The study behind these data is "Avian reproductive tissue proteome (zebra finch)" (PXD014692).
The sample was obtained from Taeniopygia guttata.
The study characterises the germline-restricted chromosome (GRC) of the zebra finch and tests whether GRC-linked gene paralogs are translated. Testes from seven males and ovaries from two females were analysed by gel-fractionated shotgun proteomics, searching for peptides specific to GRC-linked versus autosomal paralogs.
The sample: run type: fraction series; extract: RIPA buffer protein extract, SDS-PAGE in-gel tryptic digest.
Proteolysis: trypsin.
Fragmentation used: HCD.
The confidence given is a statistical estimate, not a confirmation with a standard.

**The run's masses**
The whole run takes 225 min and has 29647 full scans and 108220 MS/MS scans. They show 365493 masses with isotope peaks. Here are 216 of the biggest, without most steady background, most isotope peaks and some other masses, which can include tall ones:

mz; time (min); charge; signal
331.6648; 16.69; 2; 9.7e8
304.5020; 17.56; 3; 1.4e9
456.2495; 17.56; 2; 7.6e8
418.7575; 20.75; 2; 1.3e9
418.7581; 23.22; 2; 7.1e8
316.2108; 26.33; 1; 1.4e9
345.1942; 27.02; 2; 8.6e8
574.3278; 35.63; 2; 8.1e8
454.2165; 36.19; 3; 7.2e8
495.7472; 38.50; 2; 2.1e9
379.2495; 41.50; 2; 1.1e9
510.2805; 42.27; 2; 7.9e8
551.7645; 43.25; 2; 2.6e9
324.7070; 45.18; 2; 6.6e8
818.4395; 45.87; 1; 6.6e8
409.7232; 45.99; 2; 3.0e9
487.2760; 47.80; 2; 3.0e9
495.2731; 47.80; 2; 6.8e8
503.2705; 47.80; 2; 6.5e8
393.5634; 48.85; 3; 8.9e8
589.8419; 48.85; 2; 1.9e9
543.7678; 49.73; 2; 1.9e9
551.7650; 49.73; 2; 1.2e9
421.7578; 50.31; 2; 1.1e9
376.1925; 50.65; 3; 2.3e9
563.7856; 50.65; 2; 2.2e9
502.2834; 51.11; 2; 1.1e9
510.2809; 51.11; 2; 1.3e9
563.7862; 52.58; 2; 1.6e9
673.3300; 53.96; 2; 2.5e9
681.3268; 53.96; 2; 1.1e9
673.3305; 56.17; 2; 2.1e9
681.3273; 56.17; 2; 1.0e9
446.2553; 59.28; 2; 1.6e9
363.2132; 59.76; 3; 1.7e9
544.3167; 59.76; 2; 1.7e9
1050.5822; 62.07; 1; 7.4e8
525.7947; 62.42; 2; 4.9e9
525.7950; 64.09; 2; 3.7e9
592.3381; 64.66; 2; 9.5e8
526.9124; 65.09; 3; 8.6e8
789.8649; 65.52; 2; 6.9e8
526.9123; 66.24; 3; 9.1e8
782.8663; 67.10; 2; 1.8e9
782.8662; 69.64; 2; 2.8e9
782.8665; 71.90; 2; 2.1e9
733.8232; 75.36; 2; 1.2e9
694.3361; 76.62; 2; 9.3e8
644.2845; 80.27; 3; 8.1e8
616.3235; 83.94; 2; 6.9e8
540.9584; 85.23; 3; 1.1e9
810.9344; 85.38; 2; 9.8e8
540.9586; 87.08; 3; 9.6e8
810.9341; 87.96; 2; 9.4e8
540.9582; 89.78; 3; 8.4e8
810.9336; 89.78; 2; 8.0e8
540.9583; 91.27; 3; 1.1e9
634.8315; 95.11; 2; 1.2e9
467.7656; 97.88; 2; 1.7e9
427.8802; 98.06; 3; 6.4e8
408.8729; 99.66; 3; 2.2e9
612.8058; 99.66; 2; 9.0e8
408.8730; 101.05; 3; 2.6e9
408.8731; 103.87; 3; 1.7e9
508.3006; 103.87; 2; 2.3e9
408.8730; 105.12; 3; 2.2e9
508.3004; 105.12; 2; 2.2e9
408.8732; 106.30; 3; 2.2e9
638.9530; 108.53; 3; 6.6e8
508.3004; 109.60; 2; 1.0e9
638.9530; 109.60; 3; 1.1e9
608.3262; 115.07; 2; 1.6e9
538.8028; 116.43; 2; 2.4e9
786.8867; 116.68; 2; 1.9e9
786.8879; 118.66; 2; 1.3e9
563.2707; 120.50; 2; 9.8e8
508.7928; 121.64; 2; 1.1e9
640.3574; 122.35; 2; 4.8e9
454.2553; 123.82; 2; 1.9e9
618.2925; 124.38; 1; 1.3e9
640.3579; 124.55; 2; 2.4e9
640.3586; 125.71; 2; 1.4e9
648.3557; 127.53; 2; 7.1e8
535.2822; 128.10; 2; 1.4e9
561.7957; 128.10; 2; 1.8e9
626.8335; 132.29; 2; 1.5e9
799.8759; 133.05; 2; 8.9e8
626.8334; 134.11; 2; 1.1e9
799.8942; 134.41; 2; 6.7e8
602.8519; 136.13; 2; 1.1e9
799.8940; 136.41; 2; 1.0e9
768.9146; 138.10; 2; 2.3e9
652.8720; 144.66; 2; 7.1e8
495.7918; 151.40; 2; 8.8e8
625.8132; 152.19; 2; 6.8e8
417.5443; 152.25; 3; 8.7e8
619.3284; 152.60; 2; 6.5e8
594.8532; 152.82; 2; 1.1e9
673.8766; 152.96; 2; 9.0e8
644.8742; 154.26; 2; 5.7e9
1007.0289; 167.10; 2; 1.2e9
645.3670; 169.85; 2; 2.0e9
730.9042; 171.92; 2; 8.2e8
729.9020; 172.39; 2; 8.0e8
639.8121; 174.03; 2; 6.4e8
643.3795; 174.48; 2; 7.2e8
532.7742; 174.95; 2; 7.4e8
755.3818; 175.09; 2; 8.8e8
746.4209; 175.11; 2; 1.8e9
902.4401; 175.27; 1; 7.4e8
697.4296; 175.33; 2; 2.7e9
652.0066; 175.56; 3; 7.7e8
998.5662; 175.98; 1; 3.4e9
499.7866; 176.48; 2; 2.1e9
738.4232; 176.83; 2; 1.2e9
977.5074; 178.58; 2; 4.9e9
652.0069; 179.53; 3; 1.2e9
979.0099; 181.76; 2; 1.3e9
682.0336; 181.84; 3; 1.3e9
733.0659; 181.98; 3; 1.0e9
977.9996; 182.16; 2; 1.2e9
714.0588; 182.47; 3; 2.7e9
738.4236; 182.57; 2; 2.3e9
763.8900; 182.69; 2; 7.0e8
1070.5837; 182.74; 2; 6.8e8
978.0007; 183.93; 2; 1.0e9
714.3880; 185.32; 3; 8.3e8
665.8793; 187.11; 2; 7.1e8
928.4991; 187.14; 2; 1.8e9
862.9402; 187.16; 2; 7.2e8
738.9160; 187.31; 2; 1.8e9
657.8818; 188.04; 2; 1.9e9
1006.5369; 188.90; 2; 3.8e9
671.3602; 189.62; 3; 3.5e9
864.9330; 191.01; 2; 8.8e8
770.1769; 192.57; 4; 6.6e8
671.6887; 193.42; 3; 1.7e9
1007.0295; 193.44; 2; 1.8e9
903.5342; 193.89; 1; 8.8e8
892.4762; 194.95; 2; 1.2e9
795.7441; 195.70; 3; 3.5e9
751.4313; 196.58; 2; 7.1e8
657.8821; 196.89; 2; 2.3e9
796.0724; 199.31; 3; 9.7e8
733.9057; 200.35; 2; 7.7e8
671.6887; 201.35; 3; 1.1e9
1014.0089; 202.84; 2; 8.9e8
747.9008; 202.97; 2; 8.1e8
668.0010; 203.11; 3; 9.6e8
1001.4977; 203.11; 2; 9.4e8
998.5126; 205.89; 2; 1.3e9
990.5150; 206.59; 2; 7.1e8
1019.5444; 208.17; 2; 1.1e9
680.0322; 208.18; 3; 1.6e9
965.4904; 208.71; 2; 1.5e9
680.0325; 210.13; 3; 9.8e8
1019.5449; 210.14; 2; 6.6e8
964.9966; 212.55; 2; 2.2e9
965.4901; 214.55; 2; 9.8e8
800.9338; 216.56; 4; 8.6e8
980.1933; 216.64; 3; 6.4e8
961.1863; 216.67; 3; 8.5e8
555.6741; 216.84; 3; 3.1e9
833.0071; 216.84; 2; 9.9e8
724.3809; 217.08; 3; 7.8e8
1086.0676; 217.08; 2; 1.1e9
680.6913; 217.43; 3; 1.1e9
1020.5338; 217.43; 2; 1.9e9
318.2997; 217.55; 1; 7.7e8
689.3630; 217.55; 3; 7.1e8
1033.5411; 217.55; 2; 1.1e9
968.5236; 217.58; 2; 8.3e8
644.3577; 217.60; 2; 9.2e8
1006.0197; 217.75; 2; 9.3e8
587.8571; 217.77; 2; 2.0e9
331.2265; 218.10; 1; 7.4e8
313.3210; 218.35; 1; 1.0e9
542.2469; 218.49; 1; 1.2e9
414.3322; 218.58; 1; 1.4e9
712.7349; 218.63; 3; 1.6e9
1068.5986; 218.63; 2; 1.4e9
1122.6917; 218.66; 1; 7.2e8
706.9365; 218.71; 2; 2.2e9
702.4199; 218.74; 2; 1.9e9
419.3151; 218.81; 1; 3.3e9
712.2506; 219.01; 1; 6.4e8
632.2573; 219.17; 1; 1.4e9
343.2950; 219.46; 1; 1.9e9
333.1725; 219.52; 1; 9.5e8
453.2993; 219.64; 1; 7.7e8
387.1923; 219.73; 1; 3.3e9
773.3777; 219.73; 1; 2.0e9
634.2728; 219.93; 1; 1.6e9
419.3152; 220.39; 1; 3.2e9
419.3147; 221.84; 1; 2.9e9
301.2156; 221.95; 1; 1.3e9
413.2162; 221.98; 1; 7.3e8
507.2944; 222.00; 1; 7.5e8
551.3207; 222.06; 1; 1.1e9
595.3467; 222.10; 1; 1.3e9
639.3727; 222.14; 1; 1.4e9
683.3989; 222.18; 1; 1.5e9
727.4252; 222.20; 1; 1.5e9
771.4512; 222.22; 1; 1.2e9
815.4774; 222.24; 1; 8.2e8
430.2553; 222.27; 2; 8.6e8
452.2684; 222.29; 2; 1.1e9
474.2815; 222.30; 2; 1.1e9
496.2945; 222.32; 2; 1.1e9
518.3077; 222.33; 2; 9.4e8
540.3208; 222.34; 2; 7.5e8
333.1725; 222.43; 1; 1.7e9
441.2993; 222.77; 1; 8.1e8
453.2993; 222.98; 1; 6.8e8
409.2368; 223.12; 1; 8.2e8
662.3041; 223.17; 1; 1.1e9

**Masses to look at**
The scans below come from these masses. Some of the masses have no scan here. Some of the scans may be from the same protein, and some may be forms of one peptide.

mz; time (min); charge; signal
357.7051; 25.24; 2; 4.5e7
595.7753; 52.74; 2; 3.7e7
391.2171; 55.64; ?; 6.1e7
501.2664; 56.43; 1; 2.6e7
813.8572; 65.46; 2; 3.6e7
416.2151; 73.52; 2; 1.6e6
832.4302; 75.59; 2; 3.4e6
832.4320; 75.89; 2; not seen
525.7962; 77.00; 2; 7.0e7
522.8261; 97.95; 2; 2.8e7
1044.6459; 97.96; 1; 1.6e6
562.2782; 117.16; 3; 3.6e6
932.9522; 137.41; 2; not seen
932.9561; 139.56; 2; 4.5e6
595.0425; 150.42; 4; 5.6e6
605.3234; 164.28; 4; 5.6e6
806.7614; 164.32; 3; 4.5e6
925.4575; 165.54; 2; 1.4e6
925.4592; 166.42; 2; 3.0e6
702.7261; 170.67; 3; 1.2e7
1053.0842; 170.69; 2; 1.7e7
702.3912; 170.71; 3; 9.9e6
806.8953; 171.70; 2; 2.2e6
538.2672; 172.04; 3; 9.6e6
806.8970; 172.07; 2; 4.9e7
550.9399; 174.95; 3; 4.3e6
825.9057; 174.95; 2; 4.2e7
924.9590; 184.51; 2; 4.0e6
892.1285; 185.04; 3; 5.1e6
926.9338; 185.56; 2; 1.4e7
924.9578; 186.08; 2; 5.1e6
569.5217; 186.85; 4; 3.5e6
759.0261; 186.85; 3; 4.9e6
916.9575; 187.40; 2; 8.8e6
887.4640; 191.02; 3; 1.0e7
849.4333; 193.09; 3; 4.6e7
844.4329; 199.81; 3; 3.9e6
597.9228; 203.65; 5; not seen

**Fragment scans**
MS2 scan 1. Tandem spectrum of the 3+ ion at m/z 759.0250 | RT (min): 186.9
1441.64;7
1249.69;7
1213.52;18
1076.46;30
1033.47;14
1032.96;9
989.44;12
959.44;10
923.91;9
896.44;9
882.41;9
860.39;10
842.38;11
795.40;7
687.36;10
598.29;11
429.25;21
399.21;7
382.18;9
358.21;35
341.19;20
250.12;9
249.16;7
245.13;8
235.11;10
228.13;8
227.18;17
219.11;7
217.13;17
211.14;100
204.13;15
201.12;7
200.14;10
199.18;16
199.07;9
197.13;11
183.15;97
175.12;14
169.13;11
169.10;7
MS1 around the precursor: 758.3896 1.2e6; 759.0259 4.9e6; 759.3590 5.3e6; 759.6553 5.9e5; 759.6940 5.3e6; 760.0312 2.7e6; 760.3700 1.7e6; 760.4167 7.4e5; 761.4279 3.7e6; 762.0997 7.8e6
Ranking:
1. [Delta:H(2)C(2)]-LAFAYLEDLHSEFDEQHGK [0.90]
What each peak is:
211.14  b2
183.15  a2
358.21  b3
1076.46  y9
429.25  b4
341.19  y3
1213.52  y10
204.13  y2
1033.47  y17(2+) 13C
989.44  y8
842.38  y14(2+)
598.29  y5
860.39  y7
959.44  y16(2+)
235.11  internal-AY
923.91  y15(2+)
382.18  internal-FAY
1032.96  y17(2+)
219.11  internal-AF
1441.64  y12

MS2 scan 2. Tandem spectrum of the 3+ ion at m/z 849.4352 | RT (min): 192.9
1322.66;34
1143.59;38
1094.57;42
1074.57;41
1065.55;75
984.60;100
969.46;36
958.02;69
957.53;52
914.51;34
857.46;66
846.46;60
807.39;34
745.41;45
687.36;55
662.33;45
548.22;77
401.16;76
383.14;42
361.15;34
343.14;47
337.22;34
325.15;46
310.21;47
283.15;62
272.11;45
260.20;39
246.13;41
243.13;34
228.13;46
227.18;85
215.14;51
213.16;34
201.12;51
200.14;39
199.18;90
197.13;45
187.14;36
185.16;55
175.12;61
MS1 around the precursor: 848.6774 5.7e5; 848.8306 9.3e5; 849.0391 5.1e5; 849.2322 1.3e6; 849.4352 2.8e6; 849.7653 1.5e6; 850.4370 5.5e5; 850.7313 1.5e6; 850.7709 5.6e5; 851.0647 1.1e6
Ranking:
1. LTLVC[Carbamidomethyl]DSAPGPITM[Oxidation]DLTGDLEALK [0.90]
What each peak is:
846.46  y8
215.14  b2
310.21  b3-18
197.13  b2-18
745.41  y7
1074.57  y10
260.20  y2
187.14  a2
1322.66  y12

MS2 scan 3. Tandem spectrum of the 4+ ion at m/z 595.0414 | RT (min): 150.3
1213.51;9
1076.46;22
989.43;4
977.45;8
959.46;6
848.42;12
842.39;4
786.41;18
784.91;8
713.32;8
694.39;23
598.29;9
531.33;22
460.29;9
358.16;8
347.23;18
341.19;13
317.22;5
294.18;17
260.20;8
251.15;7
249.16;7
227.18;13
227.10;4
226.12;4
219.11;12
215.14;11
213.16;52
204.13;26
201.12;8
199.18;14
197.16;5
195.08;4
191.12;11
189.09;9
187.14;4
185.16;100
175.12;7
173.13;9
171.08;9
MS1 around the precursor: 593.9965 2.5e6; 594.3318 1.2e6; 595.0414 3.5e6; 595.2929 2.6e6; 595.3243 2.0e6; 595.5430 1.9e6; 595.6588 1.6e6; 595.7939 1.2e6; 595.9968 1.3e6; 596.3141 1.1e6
Relative to scan 1, this peptide measures about 102.08 Da heavier. Shared peaks include scan 1's y2, y3, y5, y8, y9, y10 and y14(2+). Shifted by that mass: that scan's b3 to 460.29 (b4 here), b4 to 531.33 (b5 here).
Ranking:
1. KLAFAYLEDLHSEFDEQHGK [0.99]
What each peak is:
204.13  y2
694.39  b6
531.33  b5
1076.46  y9
341.19  y3
460.29  b4
1213.51  y10
598.29  y5
713.32  y6
358.16  internal-LED
842.39  y14(2+)
989.43  y8

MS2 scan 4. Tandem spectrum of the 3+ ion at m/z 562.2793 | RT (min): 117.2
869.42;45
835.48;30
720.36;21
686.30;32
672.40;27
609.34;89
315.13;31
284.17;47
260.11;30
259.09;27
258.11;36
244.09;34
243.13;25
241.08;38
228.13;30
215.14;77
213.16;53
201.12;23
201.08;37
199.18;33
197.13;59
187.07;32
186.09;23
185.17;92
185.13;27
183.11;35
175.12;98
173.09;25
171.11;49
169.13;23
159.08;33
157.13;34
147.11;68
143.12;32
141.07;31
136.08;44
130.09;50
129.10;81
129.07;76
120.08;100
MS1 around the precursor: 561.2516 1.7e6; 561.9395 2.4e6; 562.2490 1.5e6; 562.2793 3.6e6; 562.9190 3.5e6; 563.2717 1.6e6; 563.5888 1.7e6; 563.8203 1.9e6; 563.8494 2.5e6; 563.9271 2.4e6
Ranking:
1. ELMQEAIMEPLDHK isolated at M+1 [0.85]
2. none of these [0.15]
What each peak is:
609.34  y5
129.10  y1-18
215.14  a2
147.11  y1
130.09  y1-17
284.17  y2
869.42  y7
243.13  b2
720.36  y6-18

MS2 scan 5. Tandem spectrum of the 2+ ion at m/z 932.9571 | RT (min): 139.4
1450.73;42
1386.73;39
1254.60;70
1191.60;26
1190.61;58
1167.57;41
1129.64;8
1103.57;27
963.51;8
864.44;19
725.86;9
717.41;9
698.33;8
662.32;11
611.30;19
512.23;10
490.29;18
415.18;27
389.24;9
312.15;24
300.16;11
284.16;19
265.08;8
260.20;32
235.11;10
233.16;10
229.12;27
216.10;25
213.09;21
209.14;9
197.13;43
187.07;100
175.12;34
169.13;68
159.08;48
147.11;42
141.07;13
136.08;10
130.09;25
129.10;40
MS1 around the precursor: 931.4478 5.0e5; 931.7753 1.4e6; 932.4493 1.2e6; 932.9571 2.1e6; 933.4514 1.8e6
Ranking:
1. GEIDPVSGM[Oxidation]VM[Oxidation]NLTELK [0.99]
What each peak is:
187.07  b2
1254.60  y11
169.13  internal-PV-28
1190.61  y11-64
159.08  a2
197.13  internal-PV
1450.73  y13
147.11  y1
1167.57  y10
129.10  y1-18
1386.73  y13-64
260.20  y2
415.18  b4
229.12  internal-ID
130.09  y1-17
312.15  internal-DPV
213.09  internal-DP
611.30  b6
284.16  internal-PVS
864.44  y7
490.29  y4
300.16  b3
512.23  b5
717.41  y6
389.24  y3
698.33  b7
963.51  y8

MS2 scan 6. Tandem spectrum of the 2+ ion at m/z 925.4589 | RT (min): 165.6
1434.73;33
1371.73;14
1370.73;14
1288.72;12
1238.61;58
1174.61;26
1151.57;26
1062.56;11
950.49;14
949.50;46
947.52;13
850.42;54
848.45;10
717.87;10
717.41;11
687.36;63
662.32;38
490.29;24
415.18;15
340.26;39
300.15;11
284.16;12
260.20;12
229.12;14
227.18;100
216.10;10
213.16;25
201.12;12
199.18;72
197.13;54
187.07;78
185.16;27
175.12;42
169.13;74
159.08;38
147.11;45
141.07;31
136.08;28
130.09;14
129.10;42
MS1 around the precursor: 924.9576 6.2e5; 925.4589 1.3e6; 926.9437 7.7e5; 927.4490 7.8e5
Ranking:
1. GEIDPVSGM[Oxidation]VMNLTELK isolated at M+1 [0.99]
What each peak is:
187.07  b2
1238.61  y11
147.11  y1
129.10  y1-18
159.08  a2
1434.73  y13
1151.57  y10
1174.61  y11-64
490.29  y4
415.18  b4
130.09  y1-17
1371.73  y13-64 13C
1370.73  y13-64
947.52  y8
284.16  internal-PVS
260.20  y2
717.41  y6
300.15  b3
848.45  y7
717.87  y13(2+)

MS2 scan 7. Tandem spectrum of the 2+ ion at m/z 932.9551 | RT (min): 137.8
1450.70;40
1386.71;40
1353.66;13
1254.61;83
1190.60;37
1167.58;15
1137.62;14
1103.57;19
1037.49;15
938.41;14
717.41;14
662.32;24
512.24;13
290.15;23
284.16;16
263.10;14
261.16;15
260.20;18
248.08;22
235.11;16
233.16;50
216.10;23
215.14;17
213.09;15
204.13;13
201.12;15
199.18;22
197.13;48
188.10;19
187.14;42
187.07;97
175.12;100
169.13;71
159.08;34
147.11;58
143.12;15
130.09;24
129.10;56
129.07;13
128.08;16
The same precursor as scan 5, but 2 min earlier. The peaks in common include scan 5's b2, b5, y1, y2, y6, y10 and y11.
Ranking:
1. GEIDPVSGM[Oxidation]VM[Oxidation]NLTELK [0.99]
What each peak is:
187.07  b2
1254.61  y11
147.11  y1
129.10  y1-18
159.08  a2
130.09  y1-17
260.20  y2
284.16  internal-PVS
1167.58  y10
717.41  y6
512.24  b5

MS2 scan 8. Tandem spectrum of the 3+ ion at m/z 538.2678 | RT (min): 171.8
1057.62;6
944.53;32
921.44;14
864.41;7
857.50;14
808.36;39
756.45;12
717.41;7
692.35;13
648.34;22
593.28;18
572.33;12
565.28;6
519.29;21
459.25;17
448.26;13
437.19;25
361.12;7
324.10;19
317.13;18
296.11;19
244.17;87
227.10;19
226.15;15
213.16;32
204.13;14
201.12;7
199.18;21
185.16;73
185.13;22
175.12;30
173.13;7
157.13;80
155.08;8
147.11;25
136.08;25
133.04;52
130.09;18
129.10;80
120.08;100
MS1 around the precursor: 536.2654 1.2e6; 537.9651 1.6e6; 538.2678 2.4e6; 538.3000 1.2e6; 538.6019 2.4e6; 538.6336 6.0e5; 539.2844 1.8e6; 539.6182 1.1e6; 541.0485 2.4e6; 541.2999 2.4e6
Ranking:
1. GVC[Carbamidomethyl]YLVLC[Carbamidomethyl]EAGFPK [0.99]
What each peak is:
120.08  immonium F
244.17  y2
129.10  a2
185.16  internal-LV-28
133.04  immonium C(cam)
808.36  y7
213.16  internal-LV
437.19  internal-C[Carbamidomethyl]YL
136.08  immonium Y
147.11  y1
648.34  y6
519.29  y5
324.10  internal-C[Carbamidomethyl]Y
296.11  internal-C[Carbamidomethyl]Y-28
593.28  b5
130.09  y1-17
317.13  b3
226.15  y2-18
692.35  b6
448.26  y4
361.12  internal-C[Carbamidomethyl]EA
565.28  a5

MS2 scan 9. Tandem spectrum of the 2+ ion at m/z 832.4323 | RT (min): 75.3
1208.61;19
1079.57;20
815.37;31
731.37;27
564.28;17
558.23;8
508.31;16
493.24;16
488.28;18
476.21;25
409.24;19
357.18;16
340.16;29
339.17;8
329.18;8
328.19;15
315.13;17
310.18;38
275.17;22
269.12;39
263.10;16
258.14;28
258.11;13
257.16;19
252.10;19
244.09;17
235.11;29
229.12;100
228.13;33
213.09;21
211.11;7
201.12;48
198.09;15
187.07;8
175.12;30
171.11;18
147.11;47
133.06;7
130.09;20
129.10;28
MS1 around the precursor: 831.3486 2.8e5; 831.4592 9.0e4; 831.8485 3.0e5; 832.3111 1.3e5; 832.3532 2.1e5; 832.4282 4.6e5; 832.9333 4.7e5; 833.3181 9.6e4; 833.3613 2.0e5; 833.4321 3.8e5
Ranking:
1. VEVQETEQNVVVYK [0.99]
What each peak is:
229.12  b2
201.12  a2
147.11  y1
310.18  y2
228.13  internal-VQ
129.10  y1-18
130.09  y1-17
1079.57  y9
409.24  y3
1208.61  y10
357.18  internal-EVQ
508.31  y4
328.19  b3
258.11  internal-QE
339.17  internal-EVQ-18
211.11  b2-18

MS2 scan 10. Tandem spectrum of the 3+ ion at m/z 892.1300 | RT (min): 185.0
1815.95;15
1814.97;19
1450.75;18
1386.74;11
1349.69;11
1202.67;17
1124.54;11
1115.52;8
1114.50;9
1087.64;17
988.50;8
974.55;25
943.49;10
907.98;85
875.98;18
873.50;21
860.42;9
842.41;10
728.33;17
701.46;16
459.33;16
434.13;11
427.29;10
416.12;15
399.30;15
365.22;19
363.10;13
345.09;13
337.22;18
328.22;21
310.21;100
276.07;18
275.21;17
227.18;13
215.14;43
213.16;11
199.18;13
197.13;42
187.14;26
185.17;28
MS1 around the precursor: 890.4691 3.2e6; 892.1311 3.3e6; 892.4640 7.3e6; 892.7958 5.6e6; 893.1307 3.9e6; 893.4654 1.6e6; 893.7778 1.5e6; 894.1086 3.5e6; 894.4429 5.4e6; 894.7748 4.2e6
Compared with scan 2, the neutral mass is about 128.08 Da heavier. The peaks in common include scan 2's b2. Moved by the same mass: that scan's y7 to 873.50 (y8 here), y8 to 974.55 (y9 here), y10 to 1202.67 (y11 here), y12 to 1450.75 (y13 here).
Ranking:
1. LTLVC[Carbamidomethyl]DSAPGPITM[Oxidation]DLTGDLEALKK [0.99]
What each peak is:
310.21  b3-18
907.98  y17(2+)
215.14  b2
197.13  b2-18
185.17  internal-LV-28
187.14  a2
974.55  y9
328.22  b3
873.50  y8
365.22  internal-PGPI
1814.97  y17
875.98  y17-64(2+)
1450.75  y13
276.07  internal-C[Carbamidomethyl]D
1202.67  y11
275.21  y2
1087.64  y10
701.46  y6
459.33  y4
399.30  a4
363.10  internal-C[Carbamidomethyl]DS
345.09  internal-C[Carbamidomethyl]DS-18
434.13  internal-C[Carbamidomethyl]DSA
1124.54  y21(2+)
1386.74  y13-64
213.16  internal-LV
1349.69  y12
842.41  b8-18
943.49  y18(2+)
427.29  b4
860.42  b8
1115.52  y21-18(2+)

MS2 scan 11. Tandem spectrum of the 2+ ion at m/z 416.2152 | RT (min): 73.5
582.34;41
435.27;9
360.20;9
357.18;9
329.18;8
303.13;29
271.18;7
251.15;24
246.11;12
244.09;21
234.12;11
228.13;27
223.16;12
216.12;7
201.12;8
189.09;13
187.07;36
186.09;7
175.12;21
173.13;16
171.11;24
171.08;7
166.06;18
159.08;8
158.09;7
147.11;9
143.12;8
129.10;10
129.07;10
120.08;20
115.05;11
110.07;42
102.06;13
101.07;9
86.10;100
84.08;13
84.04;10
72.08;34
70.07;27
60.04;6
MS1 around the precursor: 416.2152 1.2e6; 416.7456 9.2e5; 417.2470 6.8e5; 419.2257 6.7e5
Ranking: no reliable match

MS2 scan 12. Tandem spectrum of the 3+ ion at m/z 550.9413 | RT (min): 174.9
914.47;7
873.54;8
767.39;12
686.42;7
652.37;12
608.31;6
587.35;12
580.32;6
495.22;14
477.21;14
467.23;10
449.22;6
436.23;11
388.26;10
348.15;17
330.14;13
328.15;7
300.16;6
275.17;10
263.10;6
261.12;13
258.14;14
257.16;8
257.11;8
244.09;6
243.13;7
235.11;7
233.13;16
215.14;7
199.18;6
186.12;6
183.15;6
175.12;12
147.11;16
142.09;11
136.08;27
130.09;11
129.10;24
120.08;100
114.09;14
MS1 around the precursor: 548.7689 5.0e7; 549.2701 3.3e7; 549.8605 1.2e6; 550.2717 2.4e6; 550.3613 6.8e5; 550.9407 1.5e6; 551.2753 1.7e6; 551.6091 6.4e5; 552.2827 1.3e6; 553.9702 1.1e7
Ranking:
1. PYSFIEFDTYIQK [0.99]
What each peak is:
120.08  immonium F
136.08  immonium Y
129.10  y1-18
348.15  b3
147.11  y1
233.13  a2
477.21  b4-18
495.22  b4
258.14  y2-17
261.12  b2
330.14  b3-18
767.39  y6
652.37  y5
130.09  y1-17
275.17  y2
388.26  y3
467.23  a4
257.16  y2-18
215.14  internal-IE-28
235.11  internal-SF
243.13  internal-IE
914.47  y7
580.32  a5
608.31  b5
263.10  internal-FD
449.22  y7-17(2+)

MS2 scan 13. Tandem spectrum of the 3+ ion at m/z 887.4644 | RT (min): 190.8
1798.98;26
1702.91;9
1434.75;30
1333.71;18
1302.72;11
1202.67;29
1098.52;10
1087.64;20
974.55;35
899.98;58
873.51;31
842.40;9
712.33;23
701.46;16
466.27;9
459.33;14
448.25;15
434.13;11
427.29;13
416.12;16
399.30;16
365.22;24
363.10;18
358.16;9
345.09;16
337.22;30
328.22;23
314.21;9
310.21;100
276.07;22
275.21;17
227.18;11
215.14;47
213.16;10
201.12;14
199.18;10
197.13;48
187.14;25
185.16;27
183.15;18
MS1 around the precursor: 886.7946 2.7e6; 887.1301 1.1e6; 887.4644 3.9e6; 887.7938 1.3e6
Ranking:
1. LTLVC[Carbamidomethyl]DSAPGPITMDLTGDLEALKK isolated at M+2 [0.99]
What each peak is:
310.21  b3-18
899.98  y17(2+)
197.13  b2-18
215.14  b2
974.55  y9
873.51  y8
1434.75  y13
1202.67  y11
185.16  internal-LV-28
1798.98  y17
187.14  a2
365.22  internal-PGPI
328.22  b3
276.07  internal-C[Carbamidomethyl]D
1087.64  y10
1333.71  y12
363.10  internal-C[Carbamidomethyl]DS
275.21  y2
399.30  a4
345.09  internal-C[Carbamidomethyl]DS-18
701.46  y6
459.33  y4
427.29  b4
434.13  internal-C[Carbamidomethyl]DSA
213.16  internal-LV
358.16  internal-DLE
466.27  internal-PGPIT
842.40  b8-18
314.21  internal-TLV

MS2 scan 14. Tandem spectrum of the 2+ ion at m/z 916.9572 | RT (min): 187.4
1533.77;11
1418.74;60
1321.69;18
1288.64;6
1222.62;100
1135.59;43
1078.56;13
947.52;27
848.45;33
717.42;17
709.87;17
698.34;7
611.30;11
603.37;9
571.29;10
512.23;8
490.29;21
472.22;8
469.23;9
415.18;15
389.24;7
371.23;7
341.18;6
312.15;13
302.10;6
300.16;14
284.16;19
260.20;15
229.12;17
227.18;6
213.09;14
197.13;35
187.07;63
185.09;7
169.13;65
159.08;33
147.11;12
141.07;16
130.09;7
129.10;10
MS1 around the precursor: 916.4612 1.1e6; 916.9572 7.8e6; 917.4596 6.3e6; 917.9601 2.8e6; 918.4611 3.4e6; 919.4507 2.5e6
Relative to scan 7, the neutral mass is about 32.00 Da lighter. The peaks in common include that scan's b2, b5, y1, y2 and y6. Shifted by that mass: that scan's y10 to 1135.59, y11 to 1222.62.
Ranking:
1. GEIDPVSGMVMNLTELK [0.99]
What each peak is:
1222.62  y11
169.13  internal-PV-28
187.07  b2
1418.74  y13
1135.59  y10
197.13  internal-PV
848.45  y7
159.08  a2
947.52  y8
490.29  y4
284.16  internal-PVS
1321.69  y12
229.12  internal-ID
709.87  y13(2+)
717.42  y6
415.18  b4
260.20  y2
300.16  b3
213.09  internal-DP
312.15  internal-DPV
1078.56  y9
147.11  y1
611.30  b6
1533.77  y14
571.29  internal-PVSGMV
129.10  y1-18
603.37  y5
512.23  b5
472.22  internal-PVSGM
389.24  y3
698.34  b7
185.09  internal-DP-28
130.09  y1-17
371.23  y3-18
341.18  internal-PVSG

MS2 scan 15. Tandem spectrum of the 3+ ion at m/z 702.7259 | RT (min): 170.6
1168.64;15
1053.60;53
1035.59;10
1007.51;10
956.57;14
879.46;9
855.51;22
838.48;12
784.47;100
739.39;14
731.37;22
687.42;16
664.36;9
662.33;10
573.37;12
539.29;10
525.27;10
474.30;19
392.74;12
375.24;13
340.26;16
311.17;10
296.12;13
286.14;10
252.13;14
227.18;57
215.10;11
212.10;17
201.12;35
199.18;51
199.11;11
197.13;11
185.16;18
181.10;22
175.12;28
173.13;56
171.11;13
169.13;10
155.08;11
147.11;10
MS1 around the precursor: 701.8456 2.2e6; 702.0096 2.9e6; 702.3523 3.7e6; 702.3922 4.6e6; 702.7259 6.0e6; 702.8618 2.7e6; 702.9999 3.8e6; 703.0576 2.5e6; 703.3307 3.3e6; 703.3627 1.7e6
Ranking:
1. SLLGDGPVVVDPTAPNVVVTR isolated at M+1 [0.99]
What each peak is:
784.47  y7
227.18  internal-LL
173.13  a2
1053.60  y10
199.18  internal-LL-28
201.12  b2
175.12  y1
855.51  y8
181.10  internal-PT-18
474.30  y4
212.10  internal-PN
687.42  y6
1168.64  y11
956.57  y9
739.39  b8
375.24  y3
171.11  internal-LG
573.37  y5
392.74  y7(2+)
838.48  b9
215.10  internal-VD
197.13  internal-PV
155.08  internal-GP
199.11  internal-PT
169.13  internal-PV-28
1035.59  y10-18
311.17  internal-PNV
286.14  internal-LGD
525.27  b6-18

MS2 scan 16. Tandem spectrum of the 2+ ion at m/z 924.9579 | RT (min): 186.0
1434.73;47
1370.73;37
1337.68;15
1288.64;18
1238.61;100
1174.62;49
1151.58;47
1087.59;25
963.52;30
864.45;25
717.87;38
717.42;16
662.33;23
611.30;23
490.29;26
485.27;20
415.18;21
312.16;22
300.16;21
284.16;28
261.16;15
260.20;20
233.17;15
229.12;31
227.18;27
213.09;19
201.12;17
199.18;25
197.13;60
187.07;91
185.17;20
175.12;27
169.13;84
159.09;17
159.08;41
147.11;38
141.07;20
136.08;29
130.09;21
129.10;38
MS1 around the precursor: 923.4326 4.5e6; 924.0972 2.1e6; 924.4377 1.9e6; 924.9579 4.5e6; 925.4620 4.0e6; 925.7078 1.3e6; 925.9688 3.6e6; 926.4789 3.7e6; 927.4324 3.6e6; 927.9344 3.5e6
Relative to scan 7, the neutral mass is about 15.99 Da lighter. Recurring here: scan 7's b2, y1, y2 and y6. Shifted by that mass: that scan's y10 to 1151.58, y11 to 1238.61.
Ranking:
1. GEIDPVSGMVM[Oxidation]NLTELK [0.99]
What each peak is:
1238.61  y11
187.07  b2
169.13  internal-PV-28
197.13  internal-PV
1174.62  y11-64
1151.58  y10
1434.73  y13
159.08  a2
717.87  y13(2+)
129.10  y1-18
147.11  y1
1370.73  y13-64
229.12  internal-ID
963.52  y8
284.16  internal-PVS
490.29  y4
1087.59  y10-64
864.45  y7
611.30  b6
312.16  internal-DPV
300.16  b3
130.09  y1-17
260.20  y2
213.09  internal-DP
201.12  internal-ID-28
717.42  y6
1337.68  y12

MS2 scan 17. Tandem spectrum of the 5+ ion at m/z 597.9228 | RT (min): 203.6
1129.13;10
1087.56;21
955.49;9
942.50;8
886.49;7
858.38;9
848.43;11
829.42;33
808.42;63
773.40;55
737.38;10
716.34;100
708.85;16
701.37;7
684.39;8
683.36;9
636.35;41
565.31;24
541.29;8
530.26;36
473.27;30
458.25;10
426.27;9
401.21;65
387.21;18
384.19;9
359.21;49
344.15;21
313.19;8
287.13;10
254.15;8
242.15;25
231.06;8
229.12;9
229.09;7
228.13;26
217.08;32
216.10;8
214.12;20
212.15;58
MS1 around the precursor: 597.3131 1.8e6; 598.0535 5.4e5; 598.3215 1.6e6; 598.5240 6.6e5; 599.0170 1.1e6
Ranking:
1. NLGSINTELQDVQRIMVANIEEVLQR isolated at M+3 [0.45]
2. none of these [0.55]
What each peak is:
773.40  y6
829.42  b8
228.13  b2
387.21  y6(2+)
942.50  b9
886.49  y7

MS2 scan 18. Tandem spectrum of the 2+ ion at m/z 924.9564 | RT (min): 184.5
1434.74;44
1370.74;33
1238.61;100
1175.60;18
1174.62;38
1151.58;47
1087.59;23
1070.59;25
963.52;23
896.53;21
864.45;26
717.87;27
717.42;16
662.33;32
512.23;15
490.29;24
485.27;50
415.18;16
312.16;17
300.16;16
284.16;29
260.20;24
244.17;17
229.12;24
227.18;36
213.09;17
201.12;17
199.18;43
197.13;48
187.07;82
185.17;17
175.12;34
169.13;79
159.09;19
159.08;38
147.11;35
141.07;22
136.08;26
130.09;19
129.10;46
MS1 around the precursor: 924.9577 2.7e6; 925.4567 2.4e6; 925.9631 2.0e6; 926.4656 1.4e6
Same precursor as scan 16, but 2 min earlier. Shared peaks include scan 16's y4, y6, y7, y8, y10, y11, y13 and y13(2+).
Ranking:
1. GEIDPVSGMVM[Oxidation]NLTELK [0.99]
What each peak is:
1238.61  y11
187.07  b2
169.13  internal-PV-28
197.13  internal-PV
1151.58  y10
129.10  y1-18
1434.74  y13
159.08  a2
1174.62  y11-64
147.11  y1
1370.74  y13-64
284.16  internal-PVS
717.87  y13(2+)
864.45  y7
260.20  y2
229.12  internal-ID
490.29  y4
963.52  y8
130.09  y1-17
213.09  internal-DP
201.12  internal-ID-28
312.16  internal-DPV
300.16  b3
717.42  y6

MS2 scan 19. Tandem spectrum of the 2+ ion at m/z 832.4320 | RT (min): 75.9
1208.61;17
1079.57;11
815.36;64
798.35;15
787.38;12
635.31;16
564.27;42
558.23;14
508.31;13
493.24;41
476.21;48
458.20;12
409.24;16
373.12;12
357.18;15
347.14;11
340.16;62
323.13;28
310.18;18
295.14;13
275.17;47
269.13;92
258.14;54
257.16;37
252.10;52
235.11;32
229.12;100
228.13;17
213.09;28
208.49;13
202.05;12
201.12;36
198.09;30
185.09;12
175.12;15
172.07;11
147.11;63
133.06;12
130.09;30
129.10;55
The same precursor as scan 9. The peaks in common include that scan's b2, y1, y2, y3, y4, y9 and y10.
Ranking:
1. VEVQETEQNVVVYK [0.99]
What each peak is:
229.12  b2
147.11  y1
129.10  y1-18
201.12  a2
130.09  y1-17
310.18  y2
1208.61  y10
409.24  y3
798.35  b7-17
357.18  internal-EVQ
508.31  y4
1079.57  y9

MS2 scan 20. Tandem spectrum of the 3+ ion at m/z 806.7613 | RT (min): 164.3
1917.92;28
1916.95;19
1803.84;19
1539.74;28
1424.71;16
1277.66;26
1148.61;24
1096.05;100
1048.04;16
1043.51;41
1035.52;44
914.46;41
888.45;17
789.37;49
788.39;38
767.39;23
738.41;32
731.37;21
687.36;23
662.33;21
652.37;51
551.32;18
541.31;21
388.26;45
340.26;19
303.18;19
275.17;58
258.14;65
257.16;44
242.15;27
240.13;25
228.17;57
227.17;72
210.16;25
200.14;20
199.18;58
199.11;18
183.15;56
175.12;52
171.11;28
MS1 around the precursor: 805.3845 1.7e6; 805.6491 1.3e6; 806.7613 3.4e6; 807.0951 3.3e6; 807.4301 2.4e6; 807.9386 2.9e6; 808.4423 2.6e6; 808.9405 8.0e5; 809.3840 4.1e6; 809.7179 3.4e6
Against scan 12, the neutral mass is about 767.46 Da heavier. Recurring here: scan 12's y2, y3, y5, y6 and y7.
Ranking:
1. KVPTVSRPYSFIEFDTYIQK [0.90]
What each peak is:
1096.05  y18(2+)
258.14  y2-17
275.17  y2
228.17  b2
652.37  y5
388.26  y3
257.16  y2-18
914.46  y7
1043.51  y8
210.16  b2-18
767.39  y6
541.31  internal-PTVSR
551.32  y4

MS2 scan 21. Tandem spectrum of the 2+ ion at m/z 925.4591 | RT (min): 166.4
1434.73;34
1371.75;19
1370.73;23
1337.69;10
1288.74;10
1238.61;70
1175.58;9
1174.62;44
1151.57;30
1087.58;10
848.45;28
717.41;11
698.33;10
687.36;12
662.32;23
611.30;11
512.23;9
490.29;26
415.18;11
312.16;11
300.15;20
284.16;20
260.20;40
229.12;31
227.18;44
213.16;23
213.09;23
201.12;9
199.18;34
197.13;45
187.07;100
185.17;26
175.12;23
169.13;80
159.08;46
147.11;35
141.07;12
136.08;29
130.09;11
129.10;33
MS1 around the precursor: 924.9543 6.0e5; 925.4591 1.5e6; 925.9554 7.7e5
Ranking:
1. GEIDPVSGM[Oxidation]VMNLTELK isolated at M+1 [0.95]
What each peak is:
187.07  b2
169.13  internal-PV-28
1238.61  y11
159.08  a2
197.13  internal-PV
260.20  y2
147.11  y1
1434.73  y13
129.10  y1-18
229.12  internal-ID
1151.57  y10
848.45  y7
490.29  y4
1370.73  y13-64
213.09  internal-DP
284.16  internal-PVS
300.15  b3
717.41  y6
611.30  b6
312.16  internal-DPV
130.09  y1-17
415.18  b4
698.33  b7
1337.69  y12
1087.58  y10-64
201.12  internal-ID-28
512.23  b5

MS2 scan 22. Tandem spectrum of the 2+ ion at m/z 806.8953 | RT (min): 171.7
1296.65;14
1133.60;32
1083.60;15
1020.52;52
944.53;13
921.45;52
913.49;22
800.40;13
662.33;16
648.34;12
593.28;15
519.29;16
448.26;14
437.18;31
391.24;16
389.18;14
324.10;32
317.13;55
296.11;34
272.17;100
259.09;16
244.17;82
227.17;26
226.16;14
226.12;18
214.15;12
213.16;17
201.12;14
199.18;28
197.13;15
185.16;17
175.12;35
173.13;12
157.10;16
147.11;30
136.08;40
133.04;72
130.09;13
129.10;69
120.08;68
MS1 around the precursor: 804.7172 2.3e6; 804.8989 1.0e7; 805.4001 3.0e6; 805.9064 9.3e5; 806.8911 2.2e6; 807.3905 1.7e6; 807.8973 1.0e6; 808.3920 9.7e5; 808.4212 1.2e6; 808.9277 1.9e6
Same neutral mass as scan 8, at another charge and at about the same time. The peaks in common include scan 8's b3, b5, y1, y2, y4, y5 and y6.
Ranking:
1. GVC[Carbamidomethyl]YLVLC[Carbamidomethyl]EAGFPK [0.99]
What each peak is:
244.17  y2
133.04  immonium C(cam)
129.10  a2
120.08  immonium F
317.13  b3
1020.52  y9
921.45  y8
136.08  immonium Y
296.11  internal-C[Carbamidomethyl]Y-28
324.10  internal-C[Carbamidomethyl]Y
1133.60  y10
437.18  internal-C[Carbamidomethyl]YL
147.11  y1
213.16  internal-LV
185.16  internal-LV-28
391.24  y3
157.10  b2
519.29  y5
593.28  b5
226.16  y2-18
1296.65  y11
448.26  y4
130.09  y1-17
648.34  y6

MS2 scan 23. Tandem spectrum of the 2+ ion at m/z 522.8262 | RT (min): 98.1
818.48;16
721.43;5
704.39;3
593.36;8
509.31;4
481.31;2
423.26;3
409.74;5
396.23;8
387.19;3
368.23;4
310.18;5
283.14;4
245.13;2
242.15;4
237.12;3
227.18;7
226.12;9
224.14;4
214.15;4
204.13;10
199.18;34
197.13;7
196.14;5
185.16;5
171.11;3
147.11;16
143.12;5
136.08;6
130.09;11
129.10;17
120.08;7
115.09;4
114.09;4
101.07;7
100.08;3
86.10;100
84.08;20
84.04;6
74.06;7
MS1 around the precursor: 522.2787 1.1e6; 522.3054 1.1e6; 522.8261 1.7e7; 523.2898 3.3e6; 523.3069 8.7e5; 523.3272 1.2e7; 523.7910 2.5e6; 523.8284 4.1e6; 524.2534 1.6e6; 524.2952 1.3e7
Ranking:
1. LLPQGILYK [0.99]
What each peak is:
86.10  immonium L/I
199.18  a2
84.08  immonium K-17
129.10  y1-18
818.48  y7
147.11  y1
130.09  y1-17
226.12  internal-PQ
593.36  y5
396.23  internal-LPQG
227.18  b2
101.07  immonium Q
84.04  immonium Q-17
136.08  immonium Y
143.12  internal-GI-28
310.18  y2
721.43  y6
409.74  y7(2+)
283.14  internal-PQG
509.31  b5
704.39  y6-17
171.11  internal-GI
423.26  y3
481.31  a5

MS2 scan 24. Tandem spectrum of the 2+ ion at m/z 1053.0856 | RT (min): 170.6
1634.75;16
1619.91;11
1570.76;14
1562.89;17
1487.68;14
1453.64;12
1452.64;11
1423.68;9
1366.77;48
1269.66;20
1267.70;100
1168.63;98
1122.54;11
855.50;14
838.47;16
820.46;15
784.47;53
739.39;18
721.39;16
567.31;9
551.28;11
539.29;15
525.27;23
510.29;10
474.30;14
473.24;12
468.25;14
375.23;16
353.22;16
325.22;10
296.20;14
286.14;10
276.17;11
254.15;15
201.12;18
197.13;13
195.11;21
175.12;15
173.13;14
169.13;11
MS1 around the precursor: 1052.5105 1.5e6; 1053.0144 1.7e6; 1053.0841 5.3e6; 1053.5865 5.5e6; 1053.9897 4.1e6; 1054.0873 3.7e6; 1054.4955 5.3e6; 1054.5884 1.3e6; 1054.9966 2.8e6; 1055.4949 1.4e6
Ranking:
1. SLLGDGPVVVDPTAPNVVVTR [0.99]
What each peak is:
1267.70  y12
1168.63  y11
784.47  y7
1366.77  y13
525.27  b6-18
739.39  b8
201.12  b2
1562.89  y15
375.23  y3
721.39  b8-18
838.47  b9
353.22  b4-18
175.12  y1
254.15  internal-GPV
820.46  b9-18
468.25  b5-18
855.50  y8
474.30  y4
296.20  b3-18
173.13  a2
197.13  internal-PV
276.17  y2
169.13  internal-PV-28
1619.91  y16
286.14  internal-LGD
510.29  internal-PVVVD

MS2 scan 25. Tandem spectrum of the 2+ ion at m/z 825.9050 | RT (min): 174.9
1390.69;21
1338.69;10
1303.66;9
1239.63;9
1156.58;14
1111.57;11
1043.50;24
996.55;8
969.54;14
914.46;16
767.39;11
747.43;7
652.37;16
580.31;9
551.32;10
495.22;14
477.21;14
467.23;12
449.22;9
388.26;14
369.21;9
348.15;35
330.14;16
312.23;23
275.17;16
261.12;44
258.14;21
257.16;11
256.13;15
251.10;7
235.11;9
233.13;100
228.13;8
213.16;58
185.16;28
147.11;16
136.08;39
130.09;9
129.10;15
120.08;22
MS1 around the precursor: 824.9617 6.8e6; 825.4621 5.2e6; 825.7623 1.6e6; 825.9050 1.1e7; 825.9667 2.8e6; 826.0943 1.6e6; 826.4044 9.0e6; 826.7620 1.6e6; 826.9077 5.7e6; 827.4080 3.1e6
Same neutral mass as scan 12, at another charge and at about the same time. Recurring here: that scan's b3, b4, y1, y2, y3, y5, y6 and y7.
Ranking:
1. PYSFIEFDTYIQK [0.99]
What each peak is:
233.13  a2
261.12  b2
136.08  immonium Y
348.15  b3
1043.50  y8
120.08  immonium F
258.14  y2-17
1390.69  y11
275.17  y2
147.11  y1
914.46  y7
330.14  b3-18
652.37  y5
129.10  y1-18
1156.58  y9
477.21  b4-18
388.26  y3
495.22  b4
467.23  a4
257.16  y2-18
767.39  y6
551.32  y4
1303.66  y10
235.11  internal-SF
449.22  y7-17(2+)
130.09  y1-17
251.10  internal-YS

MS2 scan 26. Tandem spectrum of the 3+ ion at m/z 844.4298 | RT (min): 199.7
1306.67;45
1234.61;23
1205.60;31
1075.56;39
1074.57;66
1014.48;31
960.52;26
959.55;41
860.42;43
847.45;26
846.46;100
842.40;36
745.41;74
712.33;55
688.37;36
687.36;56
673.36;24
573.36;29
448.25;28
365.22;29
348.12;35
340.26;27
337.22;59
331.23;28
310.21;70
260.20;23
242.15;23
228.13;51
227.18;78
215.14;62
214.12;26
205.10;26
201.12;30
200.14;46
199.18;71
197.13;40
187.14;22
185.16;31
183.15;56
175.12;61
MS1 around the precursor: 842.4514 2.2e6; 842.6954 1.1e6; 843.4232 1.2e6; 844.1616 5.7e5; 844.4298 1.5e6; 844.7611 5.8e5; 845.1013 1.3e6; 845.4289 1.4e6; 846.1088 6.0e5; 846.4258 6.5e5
Ranking:
1. LTLVC[Carbamidomethyl]DSAPGPITMDLTGDLEALK isolated at M+1 [0.99]
What each peak is:
846.46  y8
745.41  y7
310.21  b3-18
1074.57  y10
215.14  b2
1306.67  y12
860.42  b8
959.55  y9
197.13  b2-18
842.40  b8-18
348.12  internal-TMD
1014.48  b10
1205.60  y11
365.22  internal-PGPI
573.36  y5
331.23  y3
260.20  y2
187.14  a2

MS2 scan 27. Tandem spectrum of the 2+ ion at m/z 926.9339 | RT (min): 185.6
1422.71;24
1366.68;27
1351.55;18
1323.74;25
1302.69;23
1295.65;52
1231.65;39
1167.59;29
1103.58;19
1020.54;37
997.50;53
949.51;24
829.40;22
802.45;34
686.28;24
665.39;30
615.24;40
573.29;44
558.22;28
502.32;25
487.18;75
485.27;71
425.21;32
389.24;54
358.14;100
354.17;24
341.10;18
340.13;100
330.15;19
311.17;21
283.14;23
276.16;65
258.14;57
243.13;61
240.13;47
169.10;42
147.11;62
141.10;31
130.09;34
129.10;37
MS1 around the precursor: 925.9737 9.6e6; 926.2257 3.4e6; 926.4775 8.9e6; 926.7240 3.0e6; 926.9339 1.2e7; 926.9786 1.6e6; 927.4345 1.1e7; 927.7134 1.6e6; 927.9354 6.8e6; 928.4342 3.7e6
Ranking:
1. C[Pyro-carbamidomethyl]TLEAGAM[Oxidation]AFHYIIEK [0.70]
2. none of these [0.30]
What each peak is:
340.13  b3-18
358.14  b3
487.18  b4
276.16  y2
147.11  y1
243.13  internal-LE
258.14  y2-18
389.24  y3
1295.65  y11
615.24  b6
1231.65  y11-64
1020.54  y8
129.10  y1-18
130.09  y1-17
802.45  y6
665.39  y5
1167.59  y9
558.22  b5
1366.68  y12
502.32  y4
686.28  b7
949.51  y7
1302.69  y12-64
330.15  a3
1351.55  b12

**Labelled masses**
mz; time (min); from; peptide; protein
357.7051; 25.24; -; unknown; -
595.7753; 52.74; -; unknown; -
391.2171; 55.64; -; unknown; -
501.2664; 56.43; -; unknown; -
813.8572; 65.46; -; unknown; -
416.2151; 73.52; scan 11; unknown; -
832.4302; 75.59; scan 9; VEVQETEQNVVVYK; 6-pyruvoyl tetrahydrobiopterin synthase (B5G4P7)
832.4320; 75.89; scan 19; VEVQETEQNVVVYK; 6-pyruvoyl tetrahydrobiopterin synthase (B5G4P7)
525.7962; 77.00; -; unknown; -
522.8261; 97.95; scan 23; LLPQGILYK; 6-pyruvoyl tetrahydrobiopterin synthase (B5G4P7)
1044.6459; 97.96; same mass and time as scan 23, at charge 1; LLPQGILYK; 6-pyruvoyl tetrahydrobiopterin synthase (B5G4P7)
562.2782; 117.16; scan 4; ELMQEAIMEPLDHK isolated at M+1; 6-pyruvoyl tetrahydrobiopterin synthase (B5G4P7)
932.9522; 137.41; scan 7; GEIDPVSGM[Oxidation]VM[Oxidation]NLTELK; 6-pyruvoyl tetrahydrobiopterin synthase (B5G4P7)
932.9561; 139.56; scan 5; GEIDPVSGM[Oxidation]VM[Oxidation]NLTELK; 6-pyruvoyl tetrahydrobiopterin synthase (B5G4P7)
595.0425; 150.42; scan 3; KLAFAYLEDLHSEFDEQHGK; SEC22B
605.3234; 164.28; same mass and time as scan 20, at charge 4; KVPTVSRPYSFIEFDTYIQK; SEC22B
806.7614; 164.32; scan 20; KVPTVSRPYSFIEFDTYIQK; SEC22B
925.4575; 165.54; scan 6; GEIDPVSGM[Oxidation]VMNLTELK isolated at M+1; 6-pyruvoyl tetrahydrobiopterin synthase (B5G4P7)
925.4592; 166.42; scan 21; GEIDPVSGM[Oxidation]VMNLTELK isolated at M+1; 6-pyruvoyl tetrahydrobiopterin synthase (B5G4P7)
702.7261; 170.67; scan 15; SLLGDGPVVVDPTAPNVVVTR isolated at M+1; ERP27
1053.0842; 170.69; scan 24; SLLGDGPVVVDPTAPNVVVTR; ERP27
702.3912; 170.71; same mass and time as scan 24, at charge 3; SLLGDGPVVVDPTAPNVVVTR; ERP27
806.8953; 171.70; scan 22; GVC[Carbamidomethyl]YLVLC[Carbamidomethyl]EAGFPK; SEC22B
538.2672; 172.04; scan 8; GVC[Carbamidomethyl]YLVLC[Carbamidomethyl]EAGFPK; SEC22B
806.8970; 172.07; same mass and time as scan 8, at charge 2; GVC[Carbamidomethyl]YLVLC[Carbamidomethyl]EAGFPK; SEC22B
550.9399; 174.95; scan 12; PYSFIEFDTYIQK; SEC22B
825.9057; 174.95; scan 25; PYSFIEFDTYIQK; SEC22B
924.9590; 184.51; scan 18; GEIDPVSGMVM[Oxidation]NLTELK; 6-pyruvoyl tetrahydrobiopterin synthase (B5G4P7)
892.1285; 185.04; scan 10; LTLVC[Carbamidomethyl]DSAPGPITM[Oxidation]DLTGDLEALKK; ERP27
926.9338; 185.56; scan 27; C[Pyro-carbamidomethyl]TLEAGAM[Oxidation]AFHYIIEK (uncertain); SEC22B, if the peptide is right
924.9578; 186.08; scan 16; GEIDPVSGMVM[Oxidation]NLTELK; 6-pyruvoyl tetrahydrobiopterin synthase (B5G4P7)
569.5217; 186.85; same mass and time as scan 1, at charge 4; [Delta:H(2)C(2)]-LAFAYLEDLHSEFDEQHGK; SEC22B
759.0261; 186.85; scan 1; [Delta:H(2)C(2)]-LAFAYLEDLHSEFDEQHGK; SEC22B
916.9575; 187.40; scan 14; GEIDPVSGMVMNLTELK; 6-pyruvoyl tetrahydrobiopterin synthase (B5G4P7)
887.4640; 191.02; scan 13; LTLVC[Carbamidomethyl]DSAPGPITMDLTGDLEALKK isolated at M+2; ERP27
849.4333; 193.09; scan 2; LTLVC[Carbamidomethyl]DSAPGPITM[Oxidation]DLTGDLEALK; ERP27
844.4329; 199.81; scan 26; LTLVC[Carbamidomethyl]DSAPGPITMDLTGDLEALK isolated at M+1; ERP27
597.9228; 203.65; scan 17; NLGSINTELQDVQRIMVANIEEVLQR isolated at M+3 (only a guess); SEC22B, if the peptide is right

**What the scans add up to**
- Scans 1, 3, 8, 12, 20, 22 and 25: 5 peptides of Vesicle-trafficking protein SEC22b (SEC22B, A0A674G831). These scans cover residues 68-121 of its 215 residues. Scans 17 and 27 may belong here too.
- Scans 2, 10, 13, 15, 24 and 26: 3 peptides of protein disulfide-isomerase (ERP27, H0ZFZ7). These scans cover residues 50-95 of its 403 residues.
- Scans 4, 5, 6, 7, 9, 14, 16, 18, 19, 21 and 23: 4 peptides of 6-pyruvoyl tetrahydrobiopterin synthase (B5G4P7). These scans cover residues 58-88 and 118-140 of its 147 residues.